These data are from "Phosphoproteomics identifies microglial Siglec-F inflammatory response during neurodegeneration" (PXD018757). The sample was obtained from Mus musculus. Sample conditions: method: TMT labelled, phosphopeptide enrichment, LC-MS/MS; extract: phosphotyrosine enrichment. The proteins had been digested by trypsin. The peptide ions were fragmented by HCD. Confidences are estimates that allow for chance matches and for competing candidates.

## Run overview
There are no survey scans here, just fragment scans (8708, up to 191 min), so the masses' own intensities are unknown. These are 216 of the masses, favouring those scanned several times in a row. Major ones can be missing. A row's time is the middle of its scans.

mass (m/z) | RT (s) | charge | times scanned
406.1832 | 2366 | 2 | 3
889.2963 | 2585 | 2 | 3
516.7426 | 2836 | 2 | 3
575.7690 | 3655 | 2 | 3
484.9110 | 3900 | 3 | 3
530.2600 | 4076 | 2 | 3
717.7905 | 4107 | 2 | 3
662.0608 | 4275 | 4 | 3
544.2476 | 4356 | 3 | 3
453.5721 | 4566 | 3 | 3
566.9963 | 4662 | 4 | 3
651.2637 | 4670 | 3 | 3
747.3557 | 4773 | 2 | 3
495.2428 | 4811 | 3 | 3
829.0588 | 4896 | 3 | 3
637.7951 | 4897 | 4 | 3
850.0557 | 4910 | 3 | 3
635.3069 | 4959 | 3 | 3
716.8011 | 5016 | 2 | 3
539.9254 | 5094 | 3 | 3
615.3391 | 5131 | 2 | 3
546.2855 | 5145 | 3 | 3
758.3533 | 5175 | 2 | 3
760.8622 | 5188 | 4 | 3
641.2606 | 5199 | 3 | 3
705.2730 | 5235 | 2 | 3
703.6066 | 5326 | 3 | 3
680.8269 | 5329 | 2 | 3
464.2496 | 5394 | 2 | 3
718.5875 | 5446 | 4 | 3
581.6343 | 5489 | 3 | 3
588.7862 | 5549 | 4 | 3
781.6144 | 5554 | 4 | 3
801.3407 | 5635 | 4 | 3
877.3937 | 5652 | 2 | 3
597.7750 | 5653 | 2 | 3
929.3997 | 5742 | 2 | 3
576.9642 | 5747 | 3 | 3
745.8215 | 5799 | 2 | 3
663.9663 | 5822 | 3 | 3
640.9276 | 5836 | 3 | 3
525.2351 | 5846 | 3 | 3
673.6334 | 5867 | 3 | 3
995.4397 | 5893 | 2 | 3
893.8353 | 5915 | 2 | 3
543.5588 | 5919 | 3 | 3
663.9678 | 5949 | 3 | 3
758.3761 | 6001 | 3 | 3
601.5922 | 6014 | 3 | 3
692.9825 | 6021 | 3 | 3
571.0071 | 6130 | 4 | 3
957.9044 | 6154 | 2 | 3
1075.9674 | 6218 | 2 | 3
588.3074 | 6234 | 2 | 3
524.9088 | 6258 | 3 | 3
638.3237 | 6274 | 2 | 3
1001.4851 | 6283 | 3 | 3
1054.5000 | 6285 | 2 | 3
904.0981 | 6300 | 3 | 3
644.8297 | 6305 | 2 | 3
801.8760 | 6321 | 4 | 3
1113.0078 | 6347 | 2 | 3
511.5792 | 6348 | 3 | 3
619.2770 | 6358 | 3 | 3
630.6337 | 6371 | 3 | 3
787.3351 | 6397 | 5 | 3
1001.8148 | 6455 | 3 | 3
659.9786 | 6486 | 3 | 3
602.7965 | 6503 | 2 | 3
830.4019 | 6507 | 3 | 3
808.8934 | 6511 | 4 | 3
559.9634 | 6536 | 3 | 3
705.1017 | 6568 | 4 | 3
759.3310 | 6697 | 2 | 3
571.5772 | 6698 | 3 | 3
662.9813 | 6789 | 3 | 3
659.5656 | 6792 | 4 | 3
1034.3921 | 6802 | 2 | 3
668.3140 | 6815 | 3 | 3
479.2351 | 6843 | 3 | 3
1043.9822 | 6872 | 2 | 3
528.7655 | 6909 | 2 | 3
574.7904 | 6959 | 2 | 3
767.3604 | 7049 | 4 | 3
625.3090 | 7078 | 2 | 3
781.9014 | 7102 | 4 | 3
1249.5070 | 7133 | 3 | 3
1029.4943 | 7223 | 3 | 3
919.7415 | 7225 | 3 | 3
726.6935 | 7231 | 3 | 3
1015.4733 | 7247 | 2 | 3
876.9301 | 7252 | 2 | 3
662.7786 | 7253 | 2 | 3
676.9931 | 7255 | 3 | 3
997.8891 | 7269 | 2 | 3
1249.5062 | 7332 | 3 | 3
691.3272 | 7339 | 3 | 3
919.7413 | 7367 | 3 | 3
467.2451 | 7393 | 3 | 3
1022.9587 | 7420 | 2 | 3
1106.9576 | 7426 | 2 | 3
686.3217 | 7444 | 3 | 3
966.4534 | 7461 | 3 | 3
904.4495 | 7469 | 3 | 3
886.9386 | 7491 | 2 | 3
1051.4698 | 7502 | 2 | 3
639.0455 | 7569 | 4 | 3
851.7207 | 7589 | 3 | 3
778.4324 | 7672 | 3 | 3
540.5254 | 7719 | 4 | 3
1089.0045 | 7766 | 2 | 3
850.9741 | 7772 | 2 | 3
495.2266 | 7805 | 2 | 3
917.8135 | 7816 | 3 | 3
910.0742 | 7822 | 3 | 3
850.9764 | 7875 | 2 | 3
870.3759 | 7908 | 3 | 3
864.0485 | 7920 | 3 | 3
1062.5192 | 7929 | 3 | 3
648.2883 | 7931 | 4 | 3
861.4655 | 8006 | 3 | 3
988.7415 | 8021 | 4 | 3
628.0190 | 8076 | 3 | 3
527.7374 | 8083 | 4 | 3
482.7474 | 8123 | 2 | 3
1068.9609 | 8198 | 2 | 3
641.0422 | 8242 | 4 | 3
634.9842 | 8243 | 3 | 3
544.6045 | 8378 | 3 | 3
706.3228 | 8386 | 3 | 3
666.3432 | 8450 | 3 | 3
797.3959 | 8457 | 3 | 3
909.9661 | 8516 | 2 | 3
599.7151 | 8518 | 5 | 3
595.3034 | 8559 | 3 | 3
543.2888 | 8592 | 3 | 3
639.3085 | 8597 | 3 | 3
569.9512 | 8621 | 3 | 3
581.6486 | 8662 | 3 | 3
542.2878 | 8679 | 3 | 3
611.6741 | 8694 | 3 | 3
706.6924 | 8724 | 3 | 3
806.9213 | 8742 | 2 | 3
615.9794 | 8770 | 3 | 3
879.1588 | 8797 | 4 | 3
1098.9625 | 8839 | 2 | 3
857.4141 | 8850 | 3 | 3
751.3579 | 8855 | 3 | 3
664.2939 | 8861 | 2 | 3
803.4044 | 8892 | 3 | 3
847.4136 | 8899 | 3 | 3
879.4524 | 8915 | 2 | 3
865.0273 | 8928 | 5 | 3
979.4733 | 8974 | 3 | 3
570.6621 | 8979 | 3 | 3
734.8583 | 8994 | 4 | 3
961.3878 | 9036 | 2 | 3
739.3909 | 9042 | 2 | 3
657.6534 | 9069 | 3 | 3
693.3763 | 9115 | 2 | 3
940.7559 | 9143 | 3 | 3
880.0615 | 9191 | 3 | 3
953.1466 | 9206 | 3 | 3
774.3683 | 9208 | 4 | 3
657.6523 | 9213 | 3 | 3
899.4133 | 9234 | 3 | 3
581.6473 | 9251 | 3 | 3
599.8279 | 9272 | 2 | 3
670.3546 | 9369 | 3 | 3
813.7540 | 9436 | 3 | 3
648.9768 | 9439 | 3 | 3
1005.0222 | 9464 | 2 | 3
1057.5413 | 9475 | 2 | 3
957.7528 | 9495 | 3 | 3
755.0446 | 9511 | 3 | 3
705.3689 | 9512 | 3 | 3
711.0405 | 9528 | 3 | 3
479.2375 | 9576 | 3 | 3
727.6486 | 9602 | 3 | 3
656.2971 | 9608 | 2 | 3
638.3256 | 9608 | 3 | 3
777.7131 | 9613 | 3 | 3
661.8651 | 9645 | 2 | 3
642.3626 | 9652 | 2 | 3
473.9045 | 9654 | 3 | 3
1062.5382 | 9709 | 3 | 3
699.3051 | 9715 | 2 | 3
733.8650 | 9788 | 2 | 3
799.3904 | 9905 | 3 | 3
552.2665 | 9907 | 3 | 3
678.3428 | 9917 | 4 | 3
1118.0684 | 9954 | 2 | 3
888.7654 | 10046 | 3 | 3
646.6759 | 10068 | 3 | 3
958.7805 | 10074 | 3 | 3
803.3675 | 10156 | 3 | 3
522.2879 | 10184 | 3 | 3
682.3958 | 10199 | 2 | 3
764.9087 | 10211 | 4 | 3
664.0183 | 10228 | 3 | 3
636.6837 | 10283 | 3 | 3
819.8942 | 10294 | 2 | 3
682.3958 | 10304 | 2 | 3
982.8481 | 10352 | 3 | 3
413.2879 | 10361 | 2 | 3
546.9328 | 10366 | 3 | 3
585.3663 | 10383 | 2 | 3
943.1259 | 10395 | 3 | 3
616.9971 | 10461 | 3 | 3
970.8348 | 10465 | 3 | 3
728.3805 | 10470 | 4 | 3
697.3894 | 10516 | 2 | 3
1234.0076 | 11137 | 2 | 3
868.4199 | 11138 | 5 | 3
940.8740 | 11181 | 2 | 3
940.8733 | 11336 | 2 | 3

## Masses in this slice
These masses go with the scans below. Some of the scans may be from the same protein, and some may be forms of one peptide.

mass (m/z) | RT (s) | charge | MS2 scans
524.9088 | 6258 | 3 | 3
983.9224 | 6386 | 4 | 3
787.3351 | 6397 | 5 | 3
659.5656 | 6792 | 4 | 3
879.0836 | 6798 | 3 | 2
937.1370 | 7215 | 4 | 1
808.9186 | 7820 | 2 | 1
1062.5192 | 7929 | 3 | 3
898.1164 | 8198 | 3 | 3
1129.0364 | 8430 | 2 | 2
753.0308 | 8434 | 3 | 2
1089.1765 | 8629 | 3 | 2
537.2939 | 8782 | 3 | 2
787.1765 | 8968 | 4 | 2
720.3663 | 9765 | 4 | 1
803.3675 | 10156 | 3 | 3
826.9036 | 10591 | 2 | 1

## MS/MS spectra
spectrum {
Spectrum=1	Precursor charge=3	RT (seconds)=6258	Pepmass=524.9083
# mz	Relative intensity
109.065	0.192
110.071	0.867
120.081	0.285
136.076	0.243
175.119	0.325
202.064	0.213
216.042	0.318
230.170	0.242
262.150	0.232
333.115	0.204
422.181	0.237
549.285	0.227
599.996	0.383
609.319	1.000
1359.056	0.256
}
Proposed peptide: none found

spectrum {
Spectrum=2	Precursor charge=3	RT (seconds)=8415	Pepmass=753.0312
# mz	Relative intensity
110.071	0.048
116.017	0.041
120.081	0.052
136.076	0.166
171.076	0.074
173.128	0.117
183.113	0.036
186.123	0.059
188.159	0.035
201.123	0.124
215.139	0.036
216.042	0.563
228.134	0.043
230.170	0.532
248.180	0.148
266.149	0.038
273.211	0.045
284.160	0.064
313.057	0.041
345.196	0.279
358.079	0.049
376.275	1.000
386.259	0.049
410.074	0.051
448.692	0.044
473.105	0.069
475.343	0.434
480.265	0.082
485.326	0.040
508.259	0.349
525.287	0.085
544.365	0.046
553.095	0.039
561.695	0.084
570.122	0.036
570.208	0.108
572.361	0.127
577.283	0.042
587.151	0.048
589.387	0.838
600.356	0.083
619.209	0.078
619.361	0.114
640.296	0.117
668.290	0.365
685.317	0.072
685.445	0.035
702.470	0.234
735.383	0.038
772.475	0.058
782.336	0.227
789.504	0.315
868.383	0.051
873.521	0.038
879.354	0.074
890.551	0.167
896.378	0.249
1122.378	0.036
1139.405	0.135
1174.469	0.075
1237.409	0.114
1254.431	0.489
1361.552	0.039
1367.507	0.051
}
Proposed peptide: (+229.16)-DYC(+57.02)NNY(+79.97)DLTSLNVK(+229.16)
Reliability: very strong, 99%
From: Caskin-1 (Caskin1, Q6P9K8)
Labelled peaks: [(376.275, "y(1)"), (589.387, "y(3)"), (216.042, "Y(ph) immonium"), (230.170, "intact tag"), (1254.431, "b(7)"), (475.343, "y(2)"), (668.290, "b(3)"), (508.259, "b(2)"), (789.504, "y(5)"), (345.196, "b(1)"), (896.378, "b(5)"), (702.470, "y(4)"), (782.336, "b(4)"), (890.551, "y(6)"), (136.076, "Y immonium"), (1139.405, "b(6)"), (572.361, "y(3)-NH3"), (201.123, "internal SL"), (640.296, "a(3)"), (173.128, "internal SL-CO"), (1237.409, "b(7)-NH3"), (480.265, "a(2)"), (879.354, "b(5)-NH3"), (473.105, "internal NY(+79.97)D"), (772.475, "y(5)-NH3"), (1367.507, "b(8)"), (868.383, "a(5)"), (358.079, "internal NY(+79.97)"), (587.151, "internal NNY(+79.97)D"), (228.134, "internal LN"), (873.521, "y(6)-NH3"), (215.139, "internal LT"), (183.113, "internal SL-H2O"), (1122.378, "b(6)-NH3"), (685.445, "y(4)-NH3")]

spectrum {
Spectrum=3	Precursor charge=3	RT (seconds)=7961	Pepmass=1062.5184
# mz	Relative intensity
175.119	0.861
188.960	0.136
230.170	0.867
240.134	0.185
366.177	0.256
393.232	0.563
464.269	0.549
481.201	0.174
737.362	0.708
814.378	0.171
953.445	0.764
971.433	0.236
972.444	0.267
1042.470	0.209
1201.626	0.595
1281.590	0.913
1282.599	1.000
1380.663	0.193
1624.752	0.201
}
Proposed peptide: (+229.16)-YAASDSEPERDELLVPAAAGPY(+79.97)ATVQR
Reliability: strong, 90%
From: Caskin-1 (Caskin1, Q6P9K8)
Labelled peaks: [(1282.599, "y(23)^2+"), (1281.590, "y(12)"), (230.170, "intact tag"), (175.119, "y(1)"), (953.445, "b(7)"), (737.362, "b(5)"), (393.232, "b(1)"), (464.269, "b(2)"), (972.444, "y(8) isotope"), (971.433, "y(8)"), (1042.470, "y(9)"), (1380.663, "y(13)"), (240.134, "internal PAA")]

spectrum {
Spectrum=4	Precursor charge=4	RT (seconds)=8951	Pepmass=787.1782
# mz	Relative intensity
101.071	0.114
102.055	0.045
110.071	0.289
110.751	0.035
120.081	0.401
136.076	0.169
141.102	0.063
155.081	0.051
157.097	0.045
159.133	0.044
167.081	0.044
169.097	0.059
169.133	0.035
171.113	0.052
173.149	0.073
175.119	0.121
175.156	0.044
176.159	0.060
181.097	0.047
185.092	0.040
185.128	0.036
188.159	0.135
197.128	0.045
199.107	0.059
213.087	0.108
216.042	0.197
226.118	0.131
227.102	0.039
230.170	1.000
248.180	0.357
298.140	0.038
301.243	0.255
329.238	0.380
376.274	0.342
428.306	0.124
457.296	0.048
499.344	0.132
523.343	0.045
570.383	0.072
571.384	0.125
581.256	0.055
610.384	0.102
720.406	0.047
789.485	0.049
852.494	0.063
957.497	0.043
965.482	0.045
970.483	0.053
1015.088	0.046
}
Proposed peptide: (+229.16)-VVAIY(+79.97)DYTK(+229.16)DK(+229.16)DDELSFK(+229.16)
Reliability: strong, 95%
From: Abl interactor 1 (Abi1, Q8CBW3)
Labelled peaks: [(230.170, "intact tag"), (120.081, "F immonium"), (329.238, "b(1)"), (376.274, "y(1)"), (301.243, "a(1)"), (216.042, "Y(ph) immonium"), (136.076, "Y immonium"), (499.344, "b(3)"), (428.306, "b(2)"), (852.494, "y(5)"), (970.483, "b(6)"), (720.406, "y(8)^2+"), (102.055, "E immonium"), (523.343, "y(2)")]

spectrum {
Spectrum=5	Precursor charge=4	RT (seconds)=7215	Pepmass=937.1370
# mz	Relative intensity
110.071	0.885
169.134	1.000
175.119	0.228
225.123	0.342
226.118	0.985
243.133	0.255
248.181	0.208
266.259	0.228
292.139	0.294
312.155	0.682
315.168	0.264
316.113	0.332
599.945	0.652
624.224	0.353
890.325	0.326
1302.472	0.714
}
Proposed peptide: (+42.01)-TVATGDPVDEAAALPGHPQDTY(+79.97)DPEADHEC(+57.02)C(+57.02)ER
Reliability: weak, 50%
From: Potassium voltage-gated channel subfamily A member 2 (Kcna2, P63141), if the peptide is right
Labelled peaks: [(226.118, "internal PQ"), (110.071, "H immonium"), (1302.472, "y(10)"), (312.155, "internal DPV"), (624.224, "y(4)"), (225.123, "b(2)-H2O"), (316.113, "internal DEA"), (890.325, "y(6)"), (292.139, "internal PGH"), (243.133, "b(2)"), (175.119, "y(1)")]

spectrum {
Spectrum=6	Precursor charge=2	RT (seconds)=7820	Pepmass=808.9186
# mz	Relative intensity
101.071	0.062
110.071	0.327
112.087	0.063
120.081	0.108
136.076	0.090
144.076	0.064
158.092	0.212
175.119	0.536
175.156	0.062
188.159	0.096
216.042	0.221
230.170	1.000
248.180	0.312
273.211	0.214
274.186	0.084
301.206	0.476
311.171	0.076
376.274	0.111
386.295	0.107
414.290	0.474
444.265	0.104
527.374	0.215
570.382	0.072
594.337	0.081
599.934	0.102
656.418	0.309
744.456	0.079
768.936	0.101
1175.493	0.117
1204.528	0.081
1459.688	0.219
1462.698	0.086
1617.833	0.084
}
Proposed peptide: (+229.16)-ALIESY(+79.97)QNLTR
Reliability: weak, 60%
Not ruled out: (+229.16)-ALIES(+79.97)YQNLTR - very weak, 10%; (+229.16)-ALIESYQNLT(+79.97)R - very weak, 5%
Positional isomers that this scan does not fully resolve.
From: Abl interactor 1 (Abi1, Q8CBW3), if the peptide is right
Labelled peaks for the leading candidate: [(230.170, "intact tag"), (175.119, "y(1)"), (301.206, "b(1)"), (414.290, "b(2)"), (656.418, "b(4)"), (216.042, "Y(ph) immonium"), (527.374, "b(3)"), (273.211, "a(1)"), (158.092, "y(1)-NH3"), (386.295, "a(2)"), (136.076, "Y immonium"), (112.087, "R-NH3 immonium"), (101.071, "Q immonium")]

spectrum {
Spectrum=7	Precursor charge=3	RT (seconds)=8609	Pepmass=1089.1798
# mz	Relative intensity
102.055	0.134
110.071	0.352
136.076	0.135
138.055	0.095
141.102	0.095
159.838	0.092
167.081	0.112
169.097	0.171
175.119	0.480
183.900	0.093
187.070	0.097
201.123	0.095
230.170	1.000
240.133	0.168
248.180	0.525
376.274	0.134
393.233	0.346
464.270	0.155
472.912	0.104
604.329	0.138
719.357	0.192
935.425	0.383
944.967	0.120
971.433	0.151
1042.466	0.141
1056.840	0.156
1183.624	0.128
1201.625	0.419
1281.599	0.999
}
Compared with scan 3, the neutral mass is about 79.98 Da heavier. Shared peaks include scan 3's b(1), b(2), y(1), y(8), y(9) and y(12).
Proposed peptide: (+229.16)-YAAS(+79.97)DSEPERDELLVPAAAGPY(+79.97)ATVQR
Reliability: weak, 60%
Not ruled out: (+229.16)-YAASDS(+79.97)EPERDELLVPAAAGPY(+79.97)ATVQR - very weak, 20%; (+229.16)-YAAS(+79.97)DSEPERDELLVPAAAGPYAT(+79.97)VQR - very weak, 5%
Positional isomers that this scan does not fully resolve.
From: Caskin-1 (Caskin1, Q6P9K8)
Labelled peaks for the leading candidate: [(230.170, "intact tag"), (1281.599, "y(12)"), (175.119, "y(1)"), (935.425, "b(7)-H3PO4"), (393.233, "b(1)"), (719.357, "b(5)-H3PO4"), (169.097, "internal PA"), (240.133, "internal PAA"), (464.270, "b(2)"), (971.433, "y(8)"), (1042.466, "y(9)"), (604.329, "b(4)-H3PO4"), (136.076, "Y immonium"), (102.055, "E immonium"), (141.102, "internal PA-CO"), (201.123, "internal TV")]

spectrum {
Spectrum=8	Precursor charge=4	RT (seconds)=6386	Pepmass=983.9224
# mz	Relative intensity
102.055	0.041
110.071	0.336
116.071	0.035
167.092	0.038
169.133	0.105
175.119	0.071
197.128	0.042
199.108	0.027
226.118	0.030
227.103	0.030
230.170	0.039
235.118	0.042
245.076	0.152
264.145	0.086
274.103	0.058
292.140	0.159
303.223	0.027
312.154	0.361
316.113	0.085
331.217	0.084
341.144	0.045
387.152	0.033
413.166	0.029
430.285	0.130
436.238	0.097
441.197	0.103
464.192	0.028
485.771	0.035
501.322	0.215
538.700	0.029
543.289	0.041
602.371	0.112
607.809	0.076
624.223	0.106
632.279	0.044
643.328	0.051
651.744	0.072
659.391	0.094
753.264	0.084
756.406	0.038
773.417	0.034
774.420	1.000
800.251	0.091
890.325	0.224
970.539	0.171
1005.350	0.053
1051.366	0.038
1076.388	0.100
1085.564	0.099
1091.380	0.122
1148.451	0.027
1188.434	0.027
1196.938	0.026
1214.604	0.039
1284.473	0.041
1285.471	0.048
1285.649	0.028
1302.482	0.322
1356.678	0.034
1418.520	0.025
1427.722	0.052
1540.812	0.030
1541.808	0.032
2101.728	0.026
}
Proposed peptide: (+229.16)-TVATGDPVDEAAALPGHPQDTY(+79.97)DPEADHEC(+57.02)C(+57.02)ER
Reliability: strong, 95%
Not ruled out: (+229.16)-TVATGDPVDEAAALPGHPQDT(+79.97)YDPEADHEC(+57.02)C(+57.02)ER - very weak, 5%
Positional isomers that this scan does not fully resolve.
From: Potassium voltage-gated channel subfamily A member 2 (Kcna2, P63141)
Labelled peaks for the leading candidate: [(774.420, "b(6)"), (312.154, "internal DPV"), (110.071, "H immonium"), (1302.482, "y(10)"), (890.325, "y(6)"), (501.322, "b(3)"), (970.539, "b(8)"), (292.140, "internal PGH"), (245.076, "internal DE"), (430.285, "b(2)"), (602.371, "b(4)"), (624.223, "y(4)"), (169.133, "internal PV-CO"), (441.197, "internal PVDE"), (1076.388, "y(8)"), (1085.564, "b(9)"), (659.391, "b(5)"), (800.251, "internal PQDTY(+79.97)D"), (316.113, "internal DEA"), (331.217, "b(1)"), (753.264, "y(5)"), (651.744, "y(10)^2+"), (175.119, "y(1)"), (274.103, "internal TGD"), (1005.350, "y(7)"), (1427.722, "b(13)"), (1285.471, "y(10)-H2O isotope"), (341.144, "internal PQD"), (632.279, "internal PGHPQD"), (235.118, "internal HP"), (197.128, "internal PV"), (102.055, "E immonium"), (1284.473, "y(10)-H2O"), (230.170, "intact tag"), (1214.604, "b(10)"), (1051.366, "y(16)^2+"), (756.406, "b(6)-H2O"), (1356.678, "b(12)"), (387.152, "internal DEAA"), (1541.808, "b(14) isotope"), (227.103, "internal PE"), (226.118, "internal PQ"), (1540.812, "b(14)"), (413.166, "internal DPEA"), (538.700, "y(8)^2+"), (464.192, "y(3)"), (1285.649, "b(11)"), (303.223, "a(1)"), (199.108, "internal PE-CO"), (1196.938, "y(19)^2+"), (2101.728, "y(16)")]

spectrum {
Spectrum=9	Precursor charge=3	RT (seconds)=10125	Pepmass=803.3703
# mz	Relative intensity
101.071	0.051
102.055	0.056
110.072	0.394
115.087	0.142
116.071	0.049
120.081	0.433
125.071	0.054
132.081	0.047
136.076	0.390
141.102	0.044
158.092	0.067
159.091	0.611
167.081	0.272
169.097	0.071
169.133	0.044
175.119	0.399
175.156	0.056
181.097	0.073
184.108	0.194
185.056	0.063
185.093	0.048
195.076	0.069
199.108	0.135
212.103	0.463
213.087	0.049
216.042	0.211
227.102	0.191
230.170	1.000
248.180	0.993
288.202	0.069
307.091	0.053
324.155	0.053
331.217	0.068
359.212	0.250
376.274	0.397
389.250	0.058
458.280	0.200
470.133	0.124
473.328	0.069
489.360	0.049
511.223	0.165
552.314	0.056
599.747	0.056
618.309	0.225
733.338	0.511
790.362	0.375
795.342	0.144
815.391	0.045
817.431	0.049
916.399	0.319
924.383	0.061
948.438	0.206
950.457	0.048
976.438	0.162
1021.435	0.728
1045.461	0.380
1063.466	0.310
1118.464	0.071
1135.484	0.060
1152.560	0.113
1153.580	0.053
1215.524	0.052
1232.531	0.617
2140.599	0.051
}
Proposed peptide: (+229.16)-EVC(+57.02)DGWSLPNPEY(+79.97)YTLR
Reliability: strong, 90%
Not ruled out: (+229.16)-EVC(+57.02)DGWSLPNPEYY(+79.97)TLR - very weak, 10%
Positional isomers that this scan does not fully resolve.
From: Engulfment and cell motility protein 2 (Elmo2, Q8BHL5)
Labelled peaks for the leading candidate: [(230.170, "intact tag"), (1021.435, "y(7)"), (1232.531, "y(9)"), (159.091, "W immonium"), (733.338, "b(4)"), (212.103, "internal PN"), (175.119, "y(1)"), (136.076, "Y immonium"), (1045.461, "b(7)-H2O"), (790.362, "b(5)"), (1063.466, "b(7)"), (359.212, "b(1)"), (618.309, "b(3)"), (216.042, "Y(ph) immonium"), (948.438, "a(6)"), (458.280, "b(2)"), (184.108, "internal PN-CO"), (227.102, "internal PE"), (511.223, "y(7)^2+"), (976.438, "b(6)"), (795.342, "y(5)"), (199.108, "internal PE-CO"), (470.133, "internal PEY(+79.97)"), (288.202, "y(2)"), (331.217, "a(1)"), (158.092, "y(1)-NH3"), (924.383, "y(6)"), (1135.484, "y(8)"), (389.250, "y(3)"), (102.055, "E immonium"), (552.314, "y(4)")]

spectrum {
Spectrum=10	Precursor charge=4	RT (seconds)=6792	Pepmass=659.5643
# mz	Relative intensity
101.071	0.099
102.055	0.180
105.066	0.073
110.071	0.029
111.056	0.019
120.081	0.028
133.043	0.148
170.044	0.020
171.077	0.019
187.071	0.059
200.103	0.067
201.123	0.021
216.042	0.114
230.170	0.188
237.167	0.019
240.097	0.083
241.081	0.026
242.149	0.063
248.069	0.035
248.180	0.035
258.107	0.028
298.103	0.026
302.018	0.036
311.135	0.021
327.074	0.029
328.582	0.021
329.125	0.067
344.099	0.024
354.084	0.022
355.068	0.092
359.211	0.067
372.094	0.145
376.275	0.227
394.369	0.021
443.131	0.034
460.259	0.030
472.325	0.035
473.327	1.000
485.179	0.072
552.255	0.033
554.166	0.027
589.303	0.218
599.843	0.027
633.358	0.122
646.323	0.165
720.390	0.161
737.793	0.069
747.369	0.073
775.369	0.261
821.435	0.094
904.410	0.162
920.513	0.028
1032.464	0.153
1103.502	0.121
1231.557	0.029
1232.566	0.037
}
Proposed peptide: (+229.16)-ETEGEEQAQY(+79.97)LQVTSC(+57.02)PK(+229.16)
Reliability: very strong, 99%
From: Potassium voltage-gated channel subfamily A member 2 (Kcna2, P63141)
Labelled peaks: [(473.327, "y(2)"), (775.369, "b(5)"), (376.275, "y(1)"), (589.303, "b(3)"), (230.170, "intact tag"), (102.055, "E immonium"), (646.323, "b(4)"), (904.410, "b(6)"), (720.390, "y(4)"), (1032.464, "b(7)"), (133.043, "C(cam) immonium"), (372.094, "internal QY(+79.97)"), (633.358, "y(3)"), (1103.502, "b(8)"), (216.042, "Y(ph) immonium"), (101.071, "Q immonium"), (821.435, "y(5)"), (240.097, "internal EQ-H2O"), (747.369, "a(5)"), (485.179, "internal QY(+79.97)L"), (359.211, "b(1)"), (200.103, "internal QA"), (242.149, "internal LQ"), (187.071, "internal EG"), (1232.566, "b(9) isotope"), (248.069, "internal SC(+57.02)"), (443.131, "internal AQY(+79.97)"), (460.259, "b(2)"), (1231.557, "b(9)"), (920.513, "y(6)"), (258.107, "internal EQ"), (344.099, "internal QY(+79.97)-CO"), (201.123, "internal VT"), (237.167, "y(2)^2+")]

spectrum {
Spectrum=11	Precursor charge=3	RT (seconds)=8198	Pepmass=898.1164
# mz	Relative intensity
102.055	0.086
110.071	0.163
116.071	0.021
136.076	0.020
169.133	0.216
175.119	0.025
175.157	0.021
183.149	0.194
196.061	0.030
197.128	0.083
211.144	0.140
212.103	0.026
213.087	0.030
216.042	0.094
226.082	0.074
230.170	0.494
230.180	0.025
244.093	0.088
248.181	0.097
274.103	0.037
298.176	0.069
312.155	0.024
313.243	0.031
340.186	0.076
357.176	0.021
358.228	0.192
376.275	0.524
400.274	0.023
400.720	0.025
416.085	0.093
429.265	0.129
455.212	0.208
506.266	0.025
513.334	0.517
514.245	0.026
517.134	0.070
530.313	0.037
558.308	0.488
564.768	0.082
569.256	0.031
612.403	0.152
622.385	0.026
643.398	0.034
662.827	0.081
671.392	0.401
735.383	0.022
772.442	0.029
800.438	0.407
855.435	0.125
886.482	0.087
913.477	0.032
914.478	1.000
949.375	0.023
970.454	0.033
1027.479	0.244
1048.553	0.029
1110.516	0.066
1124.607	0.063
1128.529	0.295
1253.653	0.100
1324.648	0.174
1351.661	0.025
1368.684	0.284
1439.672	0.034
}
Proposed peptide: (+229.16)-QAEIENPLEDPVTGDY(+79.97)VHK(+229.16)
Reliability: very strong, 99%
From: V-type proton ATPase 116 kDa subunit a 1 (Atp6v0a1, Q9Z1G4)
Labelled peaks: [(914.478, "b(6)"), (376.275, "y(1)"), (513.334, "y(2)"), (230.170, "intact tag"), (558.308, "b(3)"), (800.438, "b(5)"), (671.392, "b(4)"), (1128.529, "y(7)"), (1368.684, "b(10)"), (1027.479, "y(6)"), (169.133, "internal PV-CO"), (455.212, "internal PLED"), (183.149, "internal PL-CO"), (358.228, "b(1)"), (1324.648, "y(9)"), (110.071, "H immonium"), (612.403, "y(3)"), (211.144, "internal PL"), (429.265, "b(2)"), (855.435, "y(4)"), (1253.653, "b(9)"), (216.042, "Y(ph) immonium"), (416.085, "internal GDY(+79.97)"), (244.093, "internal EN"), (886.482, "a(6)"), (102.055, "E immonium"), (197.128, "internal PV"), (564.768, "y(7)^2+"), (662.827, "y(9)^2+"), (340.186, "internal PLE"), (226.082, "internal EN-H2O"), (517.134, "internal TGDY(+79.97)"), (298.176, "internal PVT"), (1110.516, "y(7)-H2O"), (1124.607, "b(8)"), (530.313, "a(3)"), (274.103, "internal TGD"), (1439.672, "y(10)"), (643.398, "a(4)"), (970.454, "y(5)"), (213.087, "internal DP"), (772.442, "a(5)"), (514.245, "y(6)^2+"), (212.103, "internal NP"), (1351.661, "b(10)-NH3"), (312.155, "internal DPV"), (357.176, "internal IEN"), (136.076, "Y immonium")]

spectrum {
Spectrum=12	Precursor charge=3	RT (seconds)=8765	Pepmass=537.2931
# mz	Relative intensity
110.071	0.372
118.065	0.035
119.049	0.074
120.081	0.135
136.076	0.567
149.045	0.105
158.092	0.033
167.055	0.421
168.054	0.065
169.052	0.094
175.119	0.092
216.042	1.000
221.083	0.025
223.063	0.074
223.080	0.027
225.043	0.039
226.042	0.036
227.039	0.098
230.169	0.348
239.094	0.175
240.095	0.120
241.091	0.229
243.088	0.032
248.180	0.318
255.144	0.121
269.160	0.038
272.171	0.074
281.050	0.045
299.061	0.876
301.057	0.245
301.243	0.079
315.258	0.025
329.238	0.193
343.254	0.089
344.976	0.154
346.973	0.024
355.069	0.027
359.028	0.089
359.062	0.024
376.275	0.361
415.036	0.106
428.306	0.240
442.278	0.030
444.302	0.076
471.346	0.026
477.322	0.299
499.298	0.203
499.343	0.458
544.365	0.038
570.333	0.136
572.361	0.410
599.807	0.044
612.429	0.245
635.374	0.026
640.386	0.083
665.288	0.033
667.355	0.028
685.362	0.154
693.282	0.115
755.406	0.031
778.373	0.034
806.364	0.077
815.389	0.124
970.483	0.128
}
Compared with scan 4, the neutral mass is about 1535.83 Da lighter. The peaks in common include scan 4's b(1), b(2), b(3), b(6) and y(1).
Proposed peptide: (+229.16)-VVAIY(+79.97)DYTK(+229.16)
Reliability: very strong, 99%
From: Abl interactor 1 (Abi1, Q8CBW3) (or a close relative)
Labelled peaks: [(216.042, "Y(ph) immonium"), (136.076, "Y immonium"), (499.343, "b(3)"), (376.275, "y(1)"), (230.169, "intact tag"), (477.322, "y(2)"), (612.429, "b(4)"), (428.306, "b(2)"), (329.238, "b(1)"), (970.483, "b(6)"), (640.386, "y(3)"), (301.243, "a(1)"), (755.406, "y(4)"), (471.346, "a(3)")]

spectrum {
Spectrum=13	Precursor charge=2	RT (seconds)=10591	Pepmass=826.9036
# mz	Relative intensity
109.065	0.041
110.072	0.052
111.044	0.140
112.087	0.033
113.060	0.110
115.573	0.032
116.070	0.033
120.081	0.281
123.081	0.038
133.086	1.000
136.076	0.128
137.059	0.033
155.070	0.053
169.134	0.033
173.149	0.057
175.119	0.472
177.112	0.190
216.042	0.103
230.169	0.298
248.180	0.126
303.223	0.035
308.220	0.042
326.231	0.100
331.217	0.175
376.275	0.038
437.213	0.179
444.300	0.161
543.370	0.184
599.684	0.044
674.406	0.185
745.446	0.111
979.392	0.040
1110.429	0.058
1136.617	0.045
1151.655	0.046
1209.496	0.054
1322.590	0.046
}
Proposed peptide: (+229.16)-TLVMAIY(+79.97)DFDR
Reliability: very strong, 99%
From: Synaptotagmin-2 (Syt2, P46097)
Labelled peaks: [(175.119, "y(1)"), (230.169, "intact tag"), (120.081, "F immonium"), (674.406, "b(4)"), (543.370, "b(3)"), (437.213, "y(3)"), (331.217, "b(1)"), (444.300, "b(2)"), (136.076, "Y immonium"), (745.446, "b(5)"), (216.042, "Y(ph) immonium"), (1110.429, "y(8)"), (1209.496, "y(9)"), (1322.590, "y(10)"), (979.392, "y(7)"), (303.223, "a(1)"), (112.087, "R-NH3 immonium")]

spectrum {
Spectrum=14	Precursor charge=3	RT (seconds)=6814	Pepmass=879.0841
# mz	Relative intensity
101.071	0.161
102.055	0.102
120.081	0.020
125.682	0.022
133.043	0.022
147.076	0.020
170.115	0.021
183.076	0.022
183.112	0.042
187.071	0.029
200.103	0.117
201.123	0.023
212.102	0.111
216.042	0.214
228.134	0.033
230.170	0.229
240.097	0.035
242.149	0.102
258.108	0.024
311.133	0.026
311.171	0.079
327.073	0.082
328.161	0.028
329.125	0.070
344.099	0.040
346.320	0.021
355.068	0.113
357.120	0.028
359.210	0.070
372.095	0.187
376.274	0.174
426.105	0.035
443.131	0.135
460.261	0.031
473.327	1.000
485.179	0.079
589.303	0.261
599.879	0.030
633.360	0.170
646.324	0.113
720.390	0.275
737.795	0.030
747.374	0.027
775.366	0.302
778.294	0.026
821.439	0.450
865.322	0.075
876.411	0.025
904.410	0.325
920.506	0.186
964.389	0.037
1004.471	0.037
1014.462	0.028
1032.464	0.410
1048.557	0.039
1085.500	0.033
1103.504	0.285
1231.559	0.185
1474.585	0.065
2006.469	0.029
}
Same neutral mass as scan 10, at another charge and at about the same time. The peaks in common include that scan's b(8), b(9), y(1), y(2), y(3), y(4), y(5) and y(6).
Proposed peptide: (+229.16)-ETEGEEQAQY(+79.97)LQVTSC(+57.02)PK(+229.16)
Reliability: very strong, 99%
From: Potassium voltage-gated channel subfamily A member 2 (Kcna2, P63141)
Labelled peaks: [(473.327, "y(2)"), (821.439, "y(5)"), (1032.464, "b(7)"), (904.410, "b(6)"), (775.366, "b(5)"), (1103.504, "b(8)"), (720.390, "y(4)"), (589.303, "b(3)"), (230.170, "intact tag"), (216.042, "Y(ph) immonium"), (372.095, "internal QY(+79.97)"), (920.506, "y(6)"), (1231.559, "b(9)"), (376.274, "y(1)"), (633.360, "y(3)"), (101.071, "Q immonium"), (443.131, "internal AQY(+79.97)"), (200.103, "internal QA"), (646.324, "b(4)"), (242.149, "internal LQ"), (102.055, "E immonium"), (485.179, "internal QY(+79.97)L"), (359.210, "b(1)"), (329.125, "internal Y(+79.97)L-CO"), (1474.585, "b(10)"), (183.112, "internal VT-H2O"), (344.099, "internal QY(+79.97)-CO"), (1048.557, "y(7)"), (1004.471, "a(7)"), (240.097, "internal EQ-H2O"), (1085.500, "b(8)-H2O"), (228.134, "internal QV"), (460.261, "b(2)"), (187.071, "internal EG"), (328.161, "internal QAQ"), (357.120, "internal Y(+79.97)L"), (1014.462, "b(7)-H2O"), (747.374, "a(5)"), (876.411, "a(6)"), (258.108, "internal EQ"), (201.123, "internal VT"), (133.043, "C(cam) immonium")]

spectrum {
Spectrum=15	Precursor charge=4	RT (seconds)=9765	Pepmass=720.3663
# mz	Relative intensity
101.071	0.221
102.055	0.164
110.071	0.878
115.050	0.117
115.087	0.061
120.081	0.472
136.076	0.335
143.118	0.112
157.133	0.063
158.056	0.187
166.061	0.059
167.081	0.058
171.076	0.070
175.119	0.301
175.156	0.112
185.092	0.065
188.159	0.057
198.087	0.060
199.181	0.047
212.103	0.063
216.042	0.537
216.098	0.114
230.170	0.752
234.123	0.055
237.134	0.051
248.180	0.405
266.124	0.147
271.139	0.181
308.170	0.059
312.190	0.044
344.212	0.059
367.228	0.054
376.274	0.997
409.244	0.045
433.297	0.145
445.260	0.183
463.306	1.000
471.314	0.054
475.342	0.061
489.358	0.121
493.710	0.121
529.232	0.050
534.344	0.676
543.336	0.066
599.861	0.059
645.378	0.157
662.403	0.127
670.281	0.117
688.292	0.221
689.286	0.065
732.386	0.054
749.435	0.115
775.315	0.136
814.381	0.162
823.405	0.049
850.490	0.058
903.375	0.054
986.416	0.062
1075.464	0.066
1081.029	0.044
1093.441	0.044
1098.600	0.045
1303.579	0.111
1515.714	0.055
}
Proposed peptide: (+229.16)-NTY(+79.97)SQTALDIVHQFTTSQASK(+229.16)
Reliability: very strong, 99%
From: Caskin-1 (Caskin1, Q6P9K8)
Labelled peaks: [(463.306, "y(2)"), (376.274, "y(1)"), (110.071, "H immonium"), (230.170, "intact tag"), (534.344, "y(3)"), (216.042, "Y(ph) immonium"), (120.081, "F immonium"), (136.076, "Y immonium"), (688.292, "b(3)"), (101.071, "Q immonium"), (445.260, "b(2)"), (645.378, "y(4)-NH3"), (266.124, "internal HQ"), (775.315, "b(4)"), (662.403, "y(4)"), (670.281, "b(3)-H2O"), (749.435, "y(5)"), (216.098, "internal SQ"), (1303.579, "b(9)"), (1075.464, "b(7)"), (986.416, "b(6)-H2O"), (198.087, "internal SQ-H2O"), (344.212, "b(1)"), (850.490, "y(6)"), (1515.714, "b(11)"), (903.375, "b(5)"), (237.134, "internal VH"), (1098.600, "y(8)")]

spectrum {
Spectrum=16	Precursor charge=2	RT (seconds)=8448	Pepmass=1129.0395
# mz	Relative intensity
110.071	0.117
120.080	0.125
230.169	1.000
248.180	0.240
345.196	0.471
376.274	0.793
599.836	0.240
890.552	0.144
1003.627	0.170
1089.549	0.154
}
Same neutral mass as scan 2, at another charge. The peaks in common include that scan's b(1), y(1) and y(6).
Proposed peptide: (+229.16)-DYC(+57.02)NNY(+79.97)DLTSLNVK(+229.16)
Reliability: weak, 55%
Not ruled out: (+229.16)-DY(+79.97)C(+57.02)NNYDLTSLNVK(+229.16) - very weak, 35%
Positional isomers that this scan does not fully resolve.
From: Caskin-1 (Caskin1, Q6P9K8)
Labelled peaks for the leading candidate: [(230.169, "intact tag"), (376.274, "y(1)"), (345.196, "b(1)"), (1003.627, "y(7)"), (890.552, "y(6)")]

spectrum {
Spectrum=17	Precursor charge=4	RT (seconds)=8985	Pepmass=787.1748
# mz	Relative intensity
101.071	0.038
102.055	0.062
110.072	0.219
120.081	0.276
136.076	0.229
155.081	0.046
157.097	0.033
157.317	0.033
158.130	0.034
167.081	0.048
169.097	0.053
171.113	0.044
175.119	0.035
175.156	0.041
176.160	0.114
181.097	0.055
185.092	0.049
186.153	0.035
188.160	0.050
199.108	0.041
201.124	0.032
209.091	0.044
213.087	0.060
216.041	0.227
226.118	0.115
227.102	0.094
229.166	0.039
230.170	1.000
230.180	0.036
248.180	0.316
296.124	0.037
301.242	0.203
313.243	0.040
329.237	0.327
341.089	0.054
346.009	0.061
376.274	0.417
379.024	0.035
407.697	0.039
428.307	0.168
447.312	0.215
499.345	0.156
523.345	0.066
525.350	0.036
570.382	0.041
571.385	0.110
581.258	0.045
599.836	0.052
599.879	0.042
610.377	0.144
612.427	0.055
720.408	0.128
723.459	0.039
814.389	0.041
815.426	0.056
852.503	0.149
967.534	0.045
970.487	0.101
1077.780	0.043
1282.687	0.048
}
The same precursor as scan 4. Recurring here: that scan's b(1), b(2), b(3), b(6), y(1), y(2), y(5) and y(8)^2+.
Proposed peptide: (+229.16)-VVAIY(+79.97)DYTK(+229.16)DK(+229.16)DDELSFK(+229.16)
Reliability: strong, 95%
From: Abl interactor 1 (Abi1, Q8CBW3)
Labelled peaks: [(230.170, "intact tag"), (376.274, "y(1)"), (329.237, "b(1)"), (120.081, "F immonium"), (136.076, "Y immonium"), (216.041, "Y(ph) immonium"), (301.242, "a(1)"), (428.307, "b(2)"), (499.345, "b(3)"), (852.503, "y(5)"), (610.377, "y(3)"), (720.408, "y(8)^2+"), (970.487, "b(6)"), (523.345, "y(2)"), (102.055, "E immonium"), (612.427, "b(4)"), (967.534, "y(6)"), (723.459, "y(4)")]

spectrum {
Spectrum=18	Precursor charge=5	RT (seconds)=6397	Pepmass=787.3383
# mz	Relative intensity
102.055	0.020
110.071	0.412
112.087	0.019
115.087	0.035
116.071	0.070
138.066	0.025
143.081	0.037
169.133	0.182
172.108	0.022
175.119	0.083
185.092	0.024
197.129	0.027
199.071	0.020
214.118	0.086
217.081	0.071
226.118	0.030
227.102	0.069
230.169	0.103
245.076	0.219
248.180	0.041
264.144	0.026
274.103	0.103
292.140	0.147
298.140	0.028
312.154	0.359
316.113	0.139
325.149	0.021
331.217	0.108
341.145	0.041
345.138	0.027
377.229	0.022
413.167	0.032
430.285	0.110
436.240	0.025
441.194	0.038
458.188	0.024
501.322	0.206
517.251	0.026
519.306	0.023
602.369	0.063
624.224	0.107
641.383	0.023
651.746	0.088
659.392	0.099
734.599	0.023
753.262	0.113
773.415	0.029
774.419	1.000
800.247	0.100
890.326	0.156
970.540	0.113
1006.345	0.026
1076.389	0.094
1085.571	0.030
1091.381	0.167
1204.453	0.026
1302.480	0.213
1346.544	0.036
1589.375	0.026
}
The same neutral mass as scan 8, in a different charge state and at about the same time. Recurring here: that scan's b(9), y(1), y(4), y(5), y(6), y(8), y(10) and y(10)^2+.
Proposed peptide: (+229.16)-TVATGDPVDEAAALPGHPQDTY(+79.97)DPEADHEC(+57.02)C(+57.02)ER
Reliability: moderate, 80%
Not ruled out: (+229.16)-TVATGDPVDEAAALPGHPQDT(+79.97)YDPEADHEC(+57.02)C(+57.02)ER - very weak, 10%
Positional isomers that this scan does not fully resolve.
From: Potassium voltage-gated channel subfamily A member 2 (Kcna2, P63141)
Labelled peaks for the leading candidate: [(774.419, "b(6)"), (110.071, "H immonium"), (312.154, "internal DPV"), (245.076, "internal DE"), (1302.480, "y(10)"), (501.322, "b(3)"), (169.133, "internal PV-CO"), (890.326, "y(6)"), (292.140, "internal PGH"), (316.113, "internal DEA"), (753.262, "y(5)"), (970.540, "b(8)"), (430.285, "b(2)"), (331.217, "b(1)"), (624.224, "y(4)"), (230.169, "intact tag"), (274.103, "internal TGD"), (800.247, "internal PQDTY(+79.97)D"), (659.392, "b(5)"), (1076.389, "y(8)"), (651.746, "y(10)^2+"), (214.118, "internal AAA"), (175.119, "y(1)"), (217.081, "internal DT"), (227.102, "internal PE"), (602.369, "b(4)"), (341.145, "internal PQD"), (143.081, "internal AA"), (115.087, "internal AA-CO"), (413.167, "internal DPEA"), (1085.571, "b(9)"), (226.118, "internal PQ"), (298.140, "internal PEA"), (345.138, "internal QDT"), (197.129, "internal PV"), (517.251, "internal PGHPQ"), (641.383, "b(5)-H2O"), (102.055, "E immonium"), (199.071, "internal DT-H2O"), (112.087, "R-NH3 immonium")]

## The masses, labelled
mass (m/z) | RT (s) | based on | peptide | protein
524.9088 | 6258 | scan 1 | unknown | -
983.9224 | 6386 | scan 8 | (+229.16)-TVATGDPVDEAAALPGHPQDTY(+79.97)DPEADHEC(+57.02)C(+57.02)ER (site uncertain) | Kcna2
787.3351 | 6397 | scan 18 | (+229.16)-TVATGDPVDEAAALPGHPQDTY(+79.97)DPEADHEC(+57.02)C(+57.02)ER (site uncertain) | Kcna2
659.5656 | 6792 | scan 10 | (+229.16)-ETEGEEQAQY(+79.97)LQVTSC(+57.02)PK(+229.16) | Kcna2
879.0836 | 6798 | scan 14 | (+229.16)-ETEGEEQAQY(+79.97)LQVTSC(+57.02)PK(+229.16) | Kcna2
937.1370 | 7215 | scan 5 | (+42.01)-TVATGDPVDEAAALPGHPQDTY(+79.97)DPEADHEC(+57.02)C(+57.02)ER (uncertain) | Kcna2, if the peptide is right
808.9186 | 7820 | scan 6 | (+229.16)-ALIESY(+79.97)QNLTR (uncertain) | Abi1, if the peptide is right
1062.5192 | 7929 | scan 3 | (+229.16)-YAASDSEPERDELLVPAAAGPY(+79.97)ATVQR | Caskin1
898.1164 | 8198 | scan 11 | (+229.16)-QAEIENPLEDPVTGDY(+79.97)VHK(+229.16) | Atp6v0a1
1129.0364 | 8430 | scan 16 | (+229.16)-DYC(+57.02)NNY(+79.97)DLTSLNVK(+229.16) (site uncertain) | Caskin1
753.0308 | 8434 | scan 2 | (+229.16)-DYC(+57.02)NNY(+79.97)DLTSLNVK(+229.16) | Caskin1
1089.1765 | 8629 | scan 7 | (+229.16)-YAAS(+79.97)DSEPERDELLVPAAAGPY(+79.97)ATVQR (site uncertain) | Caskin1
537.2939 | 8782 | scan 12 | (+229.16)-VVAIY(+79.97)DYTK(+229.16) | Abi1 (or a close relative)
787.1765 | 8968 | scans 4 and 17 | (+229.16)-VVAIY(+79.97)DYTK(+229.16)DK(+229.16)DDELSFK(+229.16) | Abi1
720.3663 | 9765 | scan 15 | (+229.16)-NTY(+79.97)SQTALDIVHQFTTSQASK(+229.16) | Caskin1
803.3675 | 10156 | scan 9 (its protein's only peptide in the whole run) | (+229.16)-EVC(+57.02)DGWSLPNPEY(+79.97)YTLR (site uncertain) | Elmo2 (rests on one peptide)
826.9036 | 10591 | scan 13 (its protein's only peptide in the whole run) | (+229.16)-TLVMAIY(+79.97)DFDR | Syt2 (rests on one peptide)

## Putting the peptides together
- Scans 2, 3, 7, 15 and 16: 3 peptides of Caskin-1 (Caskin1, Q6P9K8). These scans cover residues 251-271, 291-304 and 888-914 of its 1431 residues.
- Scans 4, 12 and 17: 2 peptides of Abl interactor 1 (Abi1, Q8CBW3). These scans cover residues 424-441 of its 481 residues. 1 of the peptides could also come from a close relative. Scan 6 may belong here too.
- Scans 8, 10, 14 and 18: 2 peptides of Potassium voltage-gated channel subfamily A member 2 (Kcna2, P63141). These scans cover residues 2-34 and 420-437 of its 499 residues. Scan 5 may belong here too.